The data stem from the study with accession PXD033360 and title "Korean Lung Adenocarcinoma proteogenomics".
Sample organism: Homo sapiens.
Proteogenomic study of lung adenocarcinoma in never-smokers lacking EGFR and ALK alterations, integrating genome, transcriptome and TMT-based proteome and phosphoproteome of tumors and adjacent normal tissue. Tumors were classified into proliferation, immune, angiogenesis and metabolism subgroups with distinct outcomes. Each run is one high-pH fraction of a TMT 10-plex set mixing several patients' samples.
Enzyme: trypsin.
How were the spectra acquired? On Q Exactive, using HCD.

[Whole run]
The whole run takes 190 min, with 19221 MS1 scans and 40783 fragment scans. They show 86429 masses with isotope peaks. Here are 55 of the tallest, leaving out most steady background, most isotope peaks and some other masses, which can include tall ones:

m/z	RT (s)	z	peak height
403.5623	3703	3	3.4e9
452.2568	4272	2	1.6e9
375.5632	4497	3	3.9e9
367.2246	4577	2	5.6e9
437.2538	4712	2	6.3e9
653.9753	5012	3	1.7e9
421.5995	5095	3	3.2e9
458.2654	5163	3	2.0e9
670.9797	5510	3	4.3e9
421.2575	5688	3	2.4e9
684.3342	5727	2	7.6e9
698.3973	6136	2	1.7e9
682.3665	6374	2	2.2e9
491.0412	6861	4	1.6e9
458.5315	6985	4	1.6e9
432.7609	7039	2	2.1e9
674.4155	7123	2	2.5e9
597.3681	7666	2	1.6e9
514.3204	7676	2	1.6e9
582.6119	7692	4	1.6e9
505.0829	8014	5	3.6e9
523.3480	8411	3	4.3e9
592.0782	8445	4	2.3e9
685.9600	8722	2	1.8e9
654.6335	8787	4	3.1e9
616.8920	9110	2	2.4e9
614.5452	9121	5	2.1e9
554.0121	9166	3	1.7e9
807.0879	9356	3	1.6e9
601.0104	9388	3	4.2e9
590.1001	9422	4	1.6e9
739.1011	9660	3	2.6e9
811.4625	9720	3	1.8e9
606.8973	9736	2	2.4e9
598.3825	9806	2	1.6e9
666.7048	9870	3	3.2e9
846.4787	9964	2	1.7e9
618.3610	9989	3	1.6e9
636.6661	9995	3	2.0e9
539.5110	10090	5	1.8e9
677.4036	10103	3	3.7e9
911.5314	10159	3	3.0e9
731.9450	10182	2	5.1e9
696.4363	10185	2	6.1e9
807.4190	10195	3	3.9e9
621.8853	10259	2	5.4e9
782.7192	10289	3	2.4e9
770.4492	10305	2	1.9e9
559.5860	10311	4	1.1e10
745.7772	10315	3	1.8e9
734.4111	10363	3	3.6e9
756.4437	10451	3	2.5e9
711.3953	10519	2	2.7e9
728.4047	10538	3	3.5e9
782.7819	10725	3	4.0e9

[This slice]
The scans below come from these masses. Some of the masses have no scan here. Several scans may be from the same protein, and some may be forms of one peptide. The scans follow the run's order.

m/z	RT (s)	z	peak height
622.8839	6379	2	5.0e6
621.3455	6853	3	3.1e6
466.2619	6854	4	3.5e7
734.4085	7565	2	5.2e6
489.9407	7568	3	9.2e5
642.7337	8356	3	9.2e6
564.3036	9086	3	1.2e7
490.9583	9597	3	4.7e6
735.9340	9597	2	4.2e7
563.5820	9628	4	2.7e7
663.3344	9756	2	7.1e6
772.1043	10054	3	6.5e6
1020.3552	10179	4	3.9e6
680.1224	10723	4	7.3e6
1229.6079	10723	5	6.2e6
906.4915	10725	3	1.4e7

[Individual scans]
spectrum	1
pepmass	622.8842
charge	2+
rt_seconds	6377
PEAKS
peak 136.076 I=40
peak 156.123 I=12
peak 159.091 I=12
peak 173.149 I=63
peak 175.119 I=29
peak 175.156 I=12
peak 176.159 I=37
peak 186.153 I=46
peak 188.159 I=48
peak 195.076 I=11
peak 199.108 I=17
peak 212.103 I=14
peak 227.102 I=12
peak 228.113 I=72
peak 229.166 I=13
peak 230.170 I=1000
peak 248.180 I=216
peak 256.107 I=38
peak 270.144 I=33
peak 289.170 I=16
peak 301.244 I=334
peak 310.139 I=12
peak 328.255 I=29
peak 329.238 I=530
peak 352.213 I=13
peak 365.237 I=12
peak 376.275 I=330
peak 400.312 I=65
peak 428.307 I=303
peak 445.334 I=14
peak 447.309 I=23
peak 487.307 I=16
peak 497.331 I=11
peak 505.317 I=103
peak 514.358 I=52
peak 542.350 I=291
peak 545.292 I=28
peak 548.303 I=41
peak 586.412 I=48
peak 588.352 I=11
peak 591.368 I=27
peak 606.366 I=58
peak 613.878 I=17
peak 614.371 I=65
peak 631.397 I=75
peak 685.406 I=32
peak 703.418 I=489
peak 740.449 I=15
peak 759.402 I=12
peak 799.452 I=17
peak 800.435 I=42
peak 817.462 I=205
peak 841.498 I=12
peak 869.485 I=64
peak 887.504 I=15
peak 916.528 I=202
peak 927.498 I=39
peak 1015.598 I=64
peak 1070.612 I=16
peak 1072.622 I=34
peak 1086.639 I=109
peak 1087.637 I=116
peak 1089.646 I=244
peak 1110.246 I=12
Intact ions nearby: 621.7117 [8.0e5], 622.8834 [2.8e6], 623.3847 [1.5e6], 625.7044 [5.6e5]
First choice: (+229.16)-VVNPTQ(+0.98)K(+229.16) (0.99)
From: Alpha-1-antitrypsin (SERPINA1, P01009) (or a close relative)
Fragment assignments: {"int(PT)": 199.108, "int(NP)": 212.103, "whole tag": 230.170, "a1": 301.244, "b1": 329.238, "y4²⁺": 352.213, "y1": 376.275, "a2": 400.312, "b2": 428.307, "y2-H2O": 487.307, "y2": 505.317, "a3": 514.358, "b3": 542.350, "y3-H2O": 588.352, "y3": 606.366, "precursor-H2O²⁺": 613.878, "precursor-NH3²⁺": 614.371, "y4-H2O": 685.406, "y4": 703.418, "b5": 740.449, "y5-H2O": 799.452, "y5-NH3": 800.435, "y5": 817.462, "a6": 841.498, "b6": 869.485, "y6": 916.528}

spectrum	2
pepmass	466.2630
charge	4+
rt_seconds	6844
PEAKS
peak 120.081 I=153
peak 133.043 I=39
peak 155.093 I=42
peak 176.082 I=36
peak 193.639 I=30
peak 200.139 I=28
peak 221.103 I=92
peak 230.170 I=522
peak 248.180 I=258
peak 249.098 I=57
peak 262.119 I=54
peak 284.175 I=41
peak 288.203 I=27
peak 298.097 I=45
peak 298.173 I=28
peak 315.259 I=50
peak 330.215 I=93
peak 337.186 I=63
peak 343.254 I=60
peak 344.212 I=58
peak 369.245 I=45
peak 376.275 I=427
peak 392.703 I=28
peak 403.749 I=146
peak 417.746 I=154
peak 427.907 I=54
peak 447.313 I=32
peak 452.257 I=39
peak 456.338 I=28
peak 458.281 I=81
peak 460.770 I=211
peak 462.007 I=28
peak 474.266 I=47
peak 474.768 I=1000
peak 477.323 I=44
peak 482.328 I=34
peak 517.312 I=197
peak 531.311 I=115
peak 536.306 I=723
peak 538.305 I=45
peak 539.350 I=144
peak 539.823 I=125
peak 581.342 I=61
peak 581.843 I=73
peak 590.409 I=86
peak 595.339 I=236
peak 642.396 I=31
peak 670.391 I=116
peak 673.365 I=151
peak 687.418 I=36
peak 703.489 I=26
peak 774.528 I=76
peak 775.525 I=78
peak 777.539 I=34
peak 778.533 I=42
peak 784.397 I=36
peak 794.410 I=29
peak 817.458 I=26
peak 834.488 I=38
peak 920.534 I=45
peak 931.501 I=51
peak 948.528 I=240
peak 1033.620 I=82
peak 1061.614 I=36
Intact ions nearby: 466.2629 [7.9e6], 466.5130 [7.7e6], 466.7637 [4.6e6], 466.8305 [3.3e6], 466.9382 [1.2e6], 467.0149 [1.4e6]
First choice: (+229.16)-RLGMFNIQHC(+57.02)K(+229.16) (0.99)
From: Alpha-1-antitrypsin (SERPINA1, P01009)
Fragment assignments: {"imm(F)": 120.081, "imm(C(cam))": 133.043, "b1²⁺": 193.639, "whole tag": 230.170, "int(FN)": 262.119, "int(HC(+57.02))": 298.097, "y3²⁺": 337.186, "b4²⁺": 344.212, "y1": 376.275, "y4-NH3²⁺": 392.703, "b5²⁺": 417.746, "precursor-NH3⁴⁺": 462.007, "b6²⁺": 474.768, "b2-NH3": 482.328, "b7²⁺": 531.311, "y2": 536.306, "b3-NH3": 539.350, "b8²⁺": 595.339, "b4-NH3": 670.391, "y3": 673.365, "b4": 687.418, "y4-NH3": 784.397, "b5-NH3": 817.458, "b5": 834.488, "a6": 920.534, "b6-NH3": 931.501, "b6": 948.528, "a7": 1033.620, "b7": 1061.614}

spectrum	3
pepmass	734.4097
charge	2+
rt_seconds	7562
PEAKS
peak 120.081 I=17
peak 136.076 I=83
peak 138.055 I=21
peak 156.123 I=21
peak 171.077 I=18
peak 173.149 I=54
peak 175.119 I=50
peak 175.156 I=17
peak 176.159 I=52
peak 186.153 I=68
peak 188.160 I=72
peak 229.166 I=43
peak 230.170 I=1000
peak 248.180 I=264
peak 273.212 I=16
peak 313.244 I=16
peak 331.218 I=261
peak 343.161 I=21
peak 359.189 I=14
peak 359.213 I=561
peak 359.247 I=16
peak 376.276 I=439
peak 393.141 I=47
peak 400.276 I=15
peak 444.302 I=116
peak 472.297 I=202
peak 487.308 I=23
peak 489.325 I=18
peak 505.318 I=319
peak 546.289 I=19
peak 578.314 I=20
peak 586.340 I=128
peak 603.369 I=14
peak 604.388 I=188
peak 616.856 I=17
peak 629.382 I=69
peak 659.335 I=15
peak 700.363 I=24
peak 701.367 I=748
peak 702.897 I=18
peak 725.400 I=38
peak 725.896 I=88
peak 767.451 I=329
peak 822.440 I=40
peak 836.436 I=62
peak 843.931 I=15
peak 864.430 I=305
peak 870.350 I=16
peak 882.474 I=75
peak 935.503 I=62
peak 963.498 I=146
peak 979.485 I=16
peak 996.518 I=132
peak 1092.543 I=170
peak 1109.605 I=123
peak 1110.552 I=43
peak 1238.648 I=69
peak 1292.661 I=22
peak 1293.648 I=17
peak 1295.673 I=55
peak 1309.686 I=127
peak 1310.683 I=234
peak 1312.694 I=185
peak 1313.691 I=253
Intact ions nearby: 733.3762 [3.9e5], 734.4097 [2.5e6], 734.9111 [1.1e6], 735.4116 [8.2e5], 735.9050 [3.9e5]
First choice: (+229.16)-Q(+0.98)INDYVEK(+229.16) (0.99)
From: Alpha-1-antitrypsin (SERPINA1, P01009)
Fragment assignments: {"imm(Y)": 136.076, "whole tag": 230.170, "a1": 331.218, "int(IND)": 343.161, "b1": 359.213, "y1-NH3": 359.247, "y1": 376.276, "int(NDY)": 393.141, "a2": 444.302, "b2": 472.297, "y2-H2O": 487.308, "y2": 505.318, "b3": 586.340, "y3": 604.388, "b4": 701.367, "precursor-H2O²⁺": 725.400, "precursor-NH3²⁺": 725.896, "y4": 767.451, "a5": 836.436, "b5": 864.430, "y5": 882.474, "a6": 935.503, "b6": 963.498, "y6-NH3": 979.485, "y6": 996.518, "b7": 1092.543, "y7": 1109.605}

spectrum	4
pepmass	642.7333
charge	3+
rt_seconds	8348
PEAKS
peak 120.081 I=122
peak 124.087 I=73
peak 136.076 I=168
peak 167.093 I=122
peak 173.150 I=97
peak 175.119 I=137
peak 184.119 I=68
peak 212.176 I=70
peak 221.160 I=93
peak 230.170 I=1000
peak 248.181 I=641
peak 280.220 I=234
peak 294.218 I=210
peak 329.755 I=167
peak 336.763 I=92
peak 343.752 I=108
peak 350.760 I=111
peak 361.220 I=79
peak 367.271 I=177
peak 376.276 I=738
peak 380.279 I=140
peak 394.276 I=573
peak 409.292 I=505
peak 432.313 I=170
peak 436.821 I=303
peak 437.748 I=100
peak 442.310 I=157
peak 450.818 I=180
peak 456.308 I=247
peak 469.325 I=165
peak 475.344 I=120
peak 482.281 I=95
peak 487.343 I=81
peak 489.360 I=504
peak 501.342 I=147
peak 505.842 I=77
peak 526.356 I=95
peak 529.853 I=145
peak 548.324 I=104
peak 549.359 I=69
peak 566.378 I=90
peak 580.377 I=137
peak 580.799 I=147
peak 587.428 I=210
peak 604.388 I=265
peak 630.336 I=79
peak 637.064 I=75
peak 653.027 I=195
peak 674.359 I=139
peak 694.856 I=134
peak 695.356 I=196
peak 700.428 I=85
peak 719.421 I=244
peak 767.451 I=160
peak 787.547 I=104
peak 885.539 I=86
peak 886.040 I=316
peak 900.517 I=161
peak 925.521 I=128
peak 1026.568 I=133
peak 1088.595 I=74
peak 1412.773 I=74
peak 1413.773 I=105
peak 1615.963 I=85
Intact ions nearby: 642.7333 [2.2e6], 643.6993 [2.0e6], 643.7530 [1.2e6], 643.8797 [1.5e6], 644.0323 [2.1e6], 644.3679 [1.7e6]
First choice: (+229.16)-K(+229.16)LSITGTYDLK(+229.16) (0.99)
From: Alpha-1-antitrypsin (SERPINA1, P01009)
Fragment assignments: {"imm(Y)": 136.076, "whole tag": 230.170, "b1²⁺": 294.218, "b2²⁺": 350.760, "y1": 376.276, "b3²⁺": 394.276, "b4²⁺": 450.818, "y2": 489.360, "b5²⁺": 501.342, "b6²⁺": 529.853, "b7²⁺": 580.377, "b1": 587.428, "y3": 604.388, "precursor-NH3³⁺": 637.064, "b9²⁺": 719.421, "y4": 767.451, "b3": 787.547, "y6": 925.521, "y7": 1026.568}

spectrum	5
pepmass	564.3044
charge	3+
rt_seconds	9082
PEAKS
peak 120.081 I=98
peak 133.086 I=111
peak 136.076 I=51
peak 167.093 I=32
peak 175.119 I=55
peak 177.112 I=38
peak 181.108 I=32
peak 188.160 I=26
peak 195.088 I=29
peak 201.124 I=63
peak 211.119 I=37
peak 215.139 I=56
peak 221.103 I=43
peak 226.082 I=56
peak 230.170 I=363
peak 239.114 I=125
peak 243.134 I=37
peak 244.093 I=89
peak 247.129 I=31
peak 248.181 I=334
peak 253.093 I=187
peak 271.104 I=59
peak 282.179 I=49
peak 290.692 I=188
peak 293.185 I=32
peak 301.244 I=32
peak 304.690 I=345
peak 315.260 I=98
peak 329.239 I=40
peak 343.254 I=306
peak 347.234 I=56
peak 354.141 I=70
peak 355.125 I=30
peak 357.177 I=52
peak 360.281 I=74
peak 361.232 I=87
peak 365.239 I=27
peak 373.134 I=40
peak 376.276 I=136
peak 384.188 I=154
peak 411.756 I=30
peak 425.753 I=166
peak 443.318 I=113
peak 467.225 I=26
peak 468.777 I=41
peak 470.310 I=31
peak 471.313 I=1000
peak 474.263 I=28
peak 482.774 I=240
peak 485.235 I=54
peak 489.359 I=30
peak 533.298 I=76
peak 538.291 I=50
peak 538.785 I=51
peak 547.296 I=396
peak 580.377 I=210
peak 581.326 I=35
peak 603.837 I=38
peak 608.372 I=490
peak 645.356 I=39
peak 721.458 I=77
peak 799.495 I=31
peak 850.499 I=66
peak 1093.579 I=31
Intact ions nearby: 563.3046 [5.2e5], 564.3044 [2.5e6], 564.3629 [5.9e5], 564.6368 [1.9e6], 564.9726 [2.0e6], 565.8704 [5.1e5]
First choice: (+229.16)-LQHLENELTHDI (0.99)
From: Alpha-1-antitrypsin (SERPINA1, P01009)
Fragment assignments: {"int(TH-CO)": 211.119, "int(LT)": 215.139, "int(TH-H2O)": 221.103, "int(EN-H2O)": 226.082, "whole tag": 230.170, "int(TH)": 239.114, "int(LE)": 243.134, "int(EN)": 244.093, "y2": 247.129, "int(HD)": 253.093, "b3²⁺": 304.690, "a1": 315.260, "b1": 343.254, "int(THD)": 354.141, "int(ENE-H2O)": 355.125, "int(LEN)": 357.177, "b4²⁺": 361.232, "int(ENE)": 373.134, "y3": 384.188, "b5²⁺": 425.753, "a2": 443.318, "y4-H2O": 467.225, "b2": 471.313, "b6-NH3²⁺": 474.263, "b6²⁺": 482.774, "y4": 485.235, "b7-H2O²⁺": 538.291, "b7-NH3²⁺": 538.785, "b7²⁺": 547.296, "a3": 580.377, "b8²⁺": 603.837, "b3": 608.372, "b9-H2O²⁺": 645.356, "b4": 721.458, "b5": 850.499, "b7": 1093.579}

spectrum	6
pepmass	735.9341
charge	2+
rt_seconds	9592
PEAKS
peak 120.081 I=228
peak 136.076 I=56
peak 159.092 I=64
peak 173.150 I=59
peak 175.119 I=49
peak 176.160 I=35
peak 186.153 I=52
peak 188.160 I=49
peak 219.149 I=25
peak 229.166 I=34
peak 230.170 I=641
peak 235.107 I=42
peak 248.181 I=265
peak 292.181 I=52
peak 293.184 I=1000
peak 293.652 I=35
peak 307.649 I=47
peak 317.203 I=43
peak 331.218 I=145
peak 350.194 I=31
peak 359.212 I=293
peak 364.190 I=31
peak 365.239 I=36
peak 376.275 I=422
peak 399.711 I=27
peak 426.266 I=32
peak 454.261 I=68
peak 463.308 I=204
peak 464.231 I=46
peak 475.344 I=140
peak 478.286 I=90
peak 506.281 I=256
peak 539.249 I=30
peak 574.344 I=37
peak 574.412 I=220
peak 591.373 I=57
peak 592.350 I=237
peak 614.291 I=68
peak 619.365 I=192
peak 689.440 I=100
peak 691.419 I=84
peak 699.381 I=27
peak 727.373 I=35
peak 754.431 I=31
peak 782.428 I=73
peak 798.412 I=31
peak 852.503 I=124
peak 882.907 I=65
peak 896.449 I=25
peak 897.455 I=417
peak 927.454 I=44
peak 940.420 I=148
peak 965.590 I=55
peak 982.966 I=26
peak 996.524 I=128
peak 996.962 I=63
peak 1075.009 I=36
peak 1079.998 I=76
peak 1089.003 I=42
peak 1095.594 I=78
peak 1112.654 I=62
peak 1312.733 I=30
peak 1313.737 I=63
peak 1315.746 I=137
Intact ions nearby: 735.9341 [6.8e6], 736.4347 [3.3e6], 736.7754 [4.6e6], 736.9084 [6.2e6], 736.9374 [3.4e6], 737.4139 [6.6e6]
First choice: (+229.16)-EFLYDVVK(+229.16) (0.99)
From: Collagen alpha-3(VI) chain (COL6A3, P12111)
Fragment assignments: {"imm(F)": 120.081, "imm(Y)": 136.076, "whole tag": 230.170, "a1": 331.218, "b1": 359.212, "y1": 376.275, "y2": 475.344, "a2": 478.286, "b2": 506.281, "int(FLYD)": 539.249, "y3": 574.412, "a3": 591.373, "b3": 619.365, "y4": 689.440, "a4": 754.431, "b4": 782.428, "y5": 852.503, "b5": 897.455, "y6": 965.590, "b6": 996.524, "b7": 1095.594, "y7": 1112.654}

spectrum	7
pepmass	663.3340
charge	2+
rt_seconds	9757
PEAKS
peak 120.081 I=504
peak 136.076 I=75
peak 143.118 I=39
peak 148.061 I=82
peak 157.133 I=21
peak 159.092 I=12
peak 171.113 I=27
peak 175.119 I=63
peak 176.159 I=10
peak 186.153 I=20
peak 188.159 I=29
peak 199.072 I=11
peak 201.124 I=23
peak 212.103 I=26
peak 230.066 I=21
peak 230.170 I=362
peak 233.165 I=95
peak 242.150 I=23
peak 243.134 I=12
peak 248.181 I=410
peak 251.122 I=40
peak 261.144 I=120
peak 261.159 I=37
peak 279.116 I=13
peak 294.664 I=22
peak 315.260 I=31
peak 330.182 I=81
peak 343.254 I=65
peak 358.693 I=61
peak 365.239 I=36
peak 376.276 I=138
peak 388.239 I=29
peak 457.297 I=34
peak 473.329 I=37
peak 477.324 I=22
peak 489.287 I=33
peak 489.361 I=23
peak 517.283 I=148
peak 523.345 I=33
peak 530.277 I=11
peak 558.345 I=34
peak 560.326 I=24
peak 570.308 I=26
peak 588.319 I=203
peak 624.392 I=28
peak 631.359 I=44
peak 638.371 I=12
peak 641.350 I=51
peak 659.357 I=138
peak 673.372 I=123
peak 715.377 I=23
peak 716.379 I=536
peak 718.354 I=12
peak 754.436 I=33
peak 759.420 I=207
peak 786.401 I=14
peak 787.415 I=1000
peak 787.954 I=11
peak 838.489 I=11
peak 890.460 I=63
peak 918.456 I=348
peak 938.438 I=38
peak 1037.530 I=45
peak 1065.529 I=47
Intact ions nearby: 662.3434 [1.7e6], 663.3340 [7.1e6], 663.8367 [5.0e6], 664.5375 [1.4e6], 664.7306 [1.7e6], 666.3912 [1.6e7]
First choice: (+229.16)-GTEAAGAMFLE (0.99)
From: Alpha-1-antitrypsin (SERPINA1, P01009)
Fragment assignments: {"imm(F)": 120.081, "y1": 148.061, "whole tag": 230.170, "int(FL-CO)": 233.165, "y2-H2O": 243.134, "int(MF-CO)": 251.122, "y2": 261.144, "int(FL)": 261.159, "int(MF)": 279.116, "b2": 388.239, "a3": 489.287, "b3": 517.283, "a4": 560.326, "b4-H2O": 570.308, "b4": 588.319, "a5": 631.359, "b5-H2O": 641.350, "b5": 659.357, "b6": 716.379, "a7": 759.420, "b7": 787.415, "a8": 890.460, "b8": 918.456, "y9": 938.438, "a9": 1037.530, "b9": 1065.529}

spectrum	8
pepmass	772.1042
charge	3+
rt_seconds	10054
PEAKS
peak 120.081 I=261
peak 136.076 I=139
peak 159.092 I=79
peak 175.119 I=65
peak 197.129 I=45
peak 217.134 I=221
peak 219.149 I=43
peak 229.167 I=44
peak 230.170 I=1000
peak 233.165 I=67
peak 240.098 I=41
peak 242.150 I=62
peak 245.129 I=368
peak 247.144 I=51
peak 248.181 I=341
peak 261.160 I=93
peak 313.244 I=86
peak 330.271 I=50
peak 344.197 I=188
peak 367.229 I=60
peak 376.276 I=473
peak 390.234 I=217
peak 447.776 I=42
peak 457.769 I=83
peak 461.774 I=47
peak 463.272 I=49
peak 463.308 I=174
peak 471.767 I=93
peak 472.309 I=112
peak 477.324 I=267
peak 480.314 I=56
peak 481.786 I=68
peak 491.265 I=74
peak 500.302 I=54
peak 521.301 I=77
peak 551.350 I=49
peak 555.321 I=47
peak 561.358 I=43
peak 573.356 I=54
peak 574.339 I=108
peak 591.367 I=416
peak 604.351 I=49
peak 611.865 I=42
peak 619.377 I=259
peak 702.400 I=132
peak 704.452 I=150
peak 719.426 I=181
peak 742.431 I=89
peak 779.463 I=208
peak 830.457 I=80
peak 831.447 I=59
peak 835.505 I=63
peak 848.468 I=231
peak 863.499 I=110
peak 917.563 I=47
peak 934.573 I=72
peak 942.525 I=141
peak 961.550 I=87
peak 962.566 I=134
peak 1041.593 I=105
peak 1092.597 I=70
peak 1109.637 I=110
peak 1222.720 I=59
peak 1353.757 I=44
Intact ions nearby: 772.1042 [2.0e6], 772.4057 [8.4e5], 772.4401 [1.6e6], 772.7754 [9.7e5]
First choice: FNK(+229.16)PFVFLMIEQNTK(+229.16) (0.99)
From: Alpha-1-antitrypsin (SERPINA1, P01009)
Fragment assignments: {"imm(F)": 120.081, "whole tag": 230.170, "int(PFV)": 344.197, "y1": 376.276, "y2": 477.324, "b6²⁺": 481.786, "int(PFVF)": 491.265, "b7²⁺": 555.321, "y3-H2O": 573.356, "y3-NH3": 574.339, "y3": 591.367, "int(PFVFL)": 604.351, "b8²⁺": 611.865, "b3": 619.377, "y4-NH3": 702.400, "y4": 719.426, "y5-H2O": 830.457, "y5-NH3": 831.447, "a5": 835.505, "y5": 848.468, "b5": 863.499, "a6": 934.573, "y6": 961.550, "b6": 962.566, "y7": 1092.597, "b7": 1109.637, "b8": 1222.720, "b9": 1353.757}

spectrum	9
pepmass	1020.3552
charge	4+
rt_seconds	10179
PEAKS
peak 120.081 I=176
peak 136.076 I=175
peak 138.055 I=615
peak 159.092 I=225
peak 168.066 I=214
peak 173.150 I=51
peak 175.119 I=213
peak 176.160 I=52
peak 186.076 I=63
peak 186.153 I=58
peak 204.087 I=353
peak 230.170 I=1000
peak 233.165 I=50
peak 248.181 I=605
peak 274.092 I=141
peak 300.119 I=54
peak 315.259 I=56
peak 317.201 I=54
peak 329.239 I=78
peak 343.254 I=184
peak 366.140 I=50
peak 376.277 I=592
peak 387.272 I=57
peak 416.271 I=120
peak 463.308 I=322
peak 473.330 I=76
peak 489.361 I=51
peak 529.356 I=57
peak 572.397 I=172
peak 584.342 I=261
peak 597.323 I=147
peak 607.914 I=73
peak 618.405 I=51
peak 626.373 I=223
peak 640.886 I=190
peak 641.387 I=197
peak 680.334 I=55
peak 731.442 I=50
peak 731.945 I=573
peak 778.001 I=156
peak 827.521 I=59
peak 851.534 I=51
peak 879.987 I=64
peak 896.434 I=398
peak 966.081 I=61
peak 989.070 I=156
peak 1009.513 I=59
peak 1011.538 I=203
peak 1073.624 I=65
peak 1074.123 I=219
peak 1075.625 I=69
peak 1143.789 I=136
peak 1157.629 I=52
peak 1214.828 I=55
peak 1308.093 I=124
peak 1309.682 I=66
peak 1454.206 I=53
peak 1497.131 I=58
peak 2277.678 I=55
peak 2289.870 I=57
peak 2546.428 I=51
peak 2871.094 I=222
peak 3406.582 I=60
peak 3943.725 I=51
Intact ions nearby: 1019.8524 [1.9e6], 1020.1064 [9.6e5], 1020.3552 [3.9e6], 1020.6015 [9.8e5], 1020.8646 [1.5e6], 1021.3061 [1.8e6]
First choice: (+229.16)-SVLGQLGITK(+229.16)VFSNGADLSGVTEEAPLK(+229.16)LSK(+229.16) with an M+3 precursor (0.80) or (+229.16)-SVLGQLGITK(+229.16)VFSN(+0.98)GADLSGVTEEAPLK(+229.16)LSK(+229.16) with an M+2 precursor (0.10)
From: Alpha-1-antitrypsin (SERPINA1, P01009)
Fragment assignments, assuming the first: {"imm(F)": 120.081, "whole tag": 230.170, "b1": 317.201, "y1": 376.277, "b2": 416.271, "y2": 463.308, "b3": 529.356, "y6²⁺": 572.397, "y7²⁺": 607.914, "b11²⁺": 778.001, "b6": 827.521, "b12²⁺": 851.534, "b17²⁺": 1073.624, "b17²⁺ isotope": 1074.123, "y6": 1143.789, "y7": 1214.828}

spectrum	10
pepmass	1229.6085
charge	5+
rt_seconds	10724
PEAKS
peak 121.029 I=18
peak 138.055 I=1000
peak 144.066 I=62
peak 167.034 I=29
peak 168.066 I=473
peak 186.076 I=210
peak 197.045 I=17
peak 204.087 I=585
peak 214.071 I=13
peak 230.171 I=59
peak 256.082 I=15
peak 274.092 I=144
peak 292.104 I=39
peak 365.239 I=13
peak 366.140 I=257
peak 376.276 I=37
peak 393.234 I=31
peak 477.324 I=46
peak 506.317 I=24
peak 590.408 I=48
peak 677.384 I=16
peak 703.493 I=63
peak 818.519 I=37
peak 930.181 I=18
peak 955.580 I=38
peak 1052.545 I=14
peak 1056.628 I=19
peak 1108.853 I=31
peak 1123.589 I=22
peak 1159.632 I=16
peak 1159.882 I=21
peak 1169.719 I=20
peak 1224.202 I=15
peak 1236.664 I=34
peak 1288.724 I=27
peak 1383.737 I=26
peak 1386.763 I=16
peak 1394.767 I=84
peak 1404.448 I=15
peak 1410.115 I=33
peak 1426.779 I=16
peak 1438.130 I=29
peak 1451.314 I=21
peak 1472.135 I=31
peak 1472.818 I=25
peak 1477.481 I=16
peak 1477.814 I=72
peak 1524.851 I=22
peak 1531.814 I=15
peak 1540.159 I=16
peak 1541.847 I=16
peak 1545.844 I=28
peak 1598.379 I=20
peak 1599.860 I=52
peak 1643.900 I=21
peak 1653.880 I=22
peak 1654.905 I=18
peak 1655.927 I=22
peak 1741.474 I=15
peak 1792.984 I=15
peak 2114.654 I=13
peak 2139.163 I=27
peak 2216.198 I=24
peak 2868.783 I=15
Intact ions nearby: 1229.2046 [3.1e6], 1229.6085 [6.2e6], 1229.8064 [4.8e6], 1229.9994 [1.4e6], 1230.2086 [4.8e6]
First choice: (+229.16)-YLGN(+1913.68)ATAIFFLPDEGK(+229.16)LQHLENELTHDIITK(+229.16) with an M+2 precursor (0.90)
From: Alpha-1-antitrypsin (SERPINA1, P01009)
Fragment assignments: {"HexNAc fragment oxonium": 138.055, "HexNAc fragment oxonium": 144.066, "HexNAc-2H2O oxonium": 168.066, "HexNAc-H2O oxonium": 186.076, "HexNAc oxonium": 204.087, "whole tag": 230.171, "NeuAc-H2O oxonium": 274.092, "NeuAc oxonium": 292.104, "a1": 365.239, "HexHexNAc oxonium": 366.140, "y1": 376.276, "b1": 393.234, "y2": 477.324, "b2": 506.317, "y3": 590.408, "b4": 677.384, "y4": 703.493, "y5": 818.519, "y20³⁺": 930.181, "y6": 955.580, "y7": 1056.628, "y8": 1169.719, "y17²⁺": 1224.202, "y18²⁺": 1288.724, "y20²⁺": 1394.767, "Y0³⁺": 1410.115, "y21²⁺": 1451.314, "Y1³⁺": 1477.814, "y22²⁺": 1524.851, "y11": 1541.847, "y23²⁺": 1598.379, "Y0²⁺": 2114.654, "Y1²⁺": 2216.198}

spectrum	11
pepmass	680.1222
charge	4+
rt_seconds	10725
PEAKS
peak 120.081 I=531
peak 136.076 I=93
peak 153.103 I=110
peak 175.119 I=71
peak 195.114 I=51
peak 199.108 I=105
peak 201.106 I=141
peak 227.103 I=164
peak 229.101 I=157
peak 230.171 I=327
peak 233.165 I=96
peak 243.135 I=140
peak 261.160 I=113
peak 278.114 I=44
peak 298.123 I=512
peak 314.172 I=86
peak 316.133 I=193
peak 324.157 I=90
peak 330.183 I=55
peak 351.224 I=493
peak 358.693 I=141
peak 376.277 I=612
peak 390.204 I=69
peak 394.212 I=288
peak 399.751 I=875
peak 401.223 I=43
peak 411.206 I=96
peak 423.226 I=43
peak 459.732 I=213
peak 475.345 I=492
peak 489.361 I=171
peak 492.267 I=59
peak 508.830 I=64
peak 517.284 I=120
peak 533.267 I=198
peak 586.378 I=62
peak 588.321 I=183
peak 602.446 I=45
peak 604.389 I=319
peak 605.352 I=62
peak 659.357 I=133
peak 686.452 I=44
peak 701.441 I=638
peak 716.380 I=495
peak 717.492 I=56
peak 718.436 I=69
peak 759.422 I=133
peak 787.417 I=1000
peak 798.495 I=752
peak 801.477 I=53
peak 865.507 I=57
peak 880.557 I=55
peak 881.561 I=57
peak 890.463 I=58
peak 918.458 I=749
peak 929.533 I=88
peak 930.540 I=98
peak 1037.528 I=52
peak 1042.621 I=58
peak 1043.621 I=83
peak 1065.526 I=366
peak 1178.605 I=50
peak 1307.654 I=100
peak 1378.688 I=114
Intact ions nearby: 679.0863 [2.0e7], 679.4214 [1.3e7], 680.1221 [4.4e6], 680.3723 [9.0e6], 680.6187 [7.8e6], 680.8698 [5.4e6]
Relative to scan 7, the neutral mass is about 1391.81 Da heavier. Shared peaks include that scan's b3, b4, b5, b6, b7, b8 and b9.
First choice: (+229.16)-GTEAAGAMFLEAIPMSIPPEVK(+229.16) (0.99)
From: Alpha-1-antitrypsin (SERPINA1, P01009)
Fragment assignments: {"imm(F)": 120.081, "int(PP)": 195.114, "int(PE-CO)": 199.108, "int(PM-CO)": 201.106, "int(PE)": 227.103, "int(PM)": 229.101, "whole tag": 230.171, "int(FL-CO)": 233.165, "int(LE)": 243.135, "int(FL)": 261.160, "int(PMS-H2O)": 298.123, "int(LEA)": 314.172, "int(PMS)": 316.133, "int(PPE)": 324.157, "y4²⁺": 351.224, "y1": 376.277, "int(FLE)": 390.204, "y5²⁺": 399.751, "int(PPEV)": 423.226, "y2": 475.345, "b3": 517.284, "y3-H2O": 586.378, "b4": 588.321, "y3": 604.389, "b5": 659.357, "y4": 701.441, "b6": 716.380, "a7": 759.422, "b7": 787.417, "y5": 798.495, "a8": 890.463, "b8": 918.458, "a9": 1037.528, "b9": 1065.526, "b10": 1178.605, "b11": 1307.654, "b12": 1378.688}

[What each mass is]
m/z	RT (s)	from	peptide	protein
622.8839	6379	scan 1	(+229.16)-VVNPTQ(+0.98)K(+229.16)	SERPINA1 (or a close relative)
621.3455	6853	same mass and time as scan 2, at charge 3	(+229.16)-RLGMFNIQHC(+57.02)K(+229.16)	SERPINA1
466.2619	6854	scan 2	(+229.16)-RLGMFNIQHC(+57.02)K(+229.16)	SERPINA1
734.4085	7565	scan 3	(+229.16)-Q(+0.98)INDYVEK(+229.16)	SERPINA1
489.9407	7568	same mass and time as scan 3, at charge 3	(+229.16)-Q(+0.98)INDYVEK(+229.16)	SERPINA1
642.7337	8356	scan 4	(+229.16)-K(+229.16)LSITGTYDLK(+229.16)	SERPINA1
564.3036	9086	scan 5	(+229.16)-LQHLENELTHDI	SERPINA1
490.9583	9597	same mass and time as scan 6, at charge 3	(+229.16)-EFLYDVVK(+229.16)	COL6A3
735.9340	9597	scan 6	(+229.16)-EFLYDVVK(+229.16)	COL6A3
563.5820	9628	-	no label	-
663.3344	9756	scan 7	(+229.16)-GTEAAGAMFLE	SERPINA1
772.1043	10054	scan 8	FNK(+229.16)PFVFLMIEQNTK(+229.16)	SERPINA1
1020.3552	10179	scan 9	(+229.16)-SVLGQLGITK(+229.16)VFSNGADLSGVTEEAPLK(+229.16)LSK(+229.16) with an M+3 precursor (uncertain)	SERPINA1
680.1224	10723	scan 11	(+229.16)-GTEAAGAMFLEAIPMSIPPEVK(+229.16)	SERPINA1
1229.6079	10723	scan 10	(+229.16)-YLGN(+1913.68)ATAIFFLPDEGK(+229.16)LQHLENELTHDIITK(+229.16) with an M+2 precursor	SERPINA1
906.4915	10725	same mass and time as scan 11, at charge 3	(+229.16)-GTEAAGAMFLEAIPMSIPPEVK(+229.16)	SERPINA1

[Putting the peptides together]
- Scans 1, 2, 3, 4, 5, 7, 8, 9, 10 and 11: 10 peptides of Alpha-1-antitrypsin (SERPINA1, P01009). These scans cover residues 180-187, 247-257, 268-298, 314-355, 368-404 and 412-418 of its 418 residues. 1 of the peptides could also come from a close relative.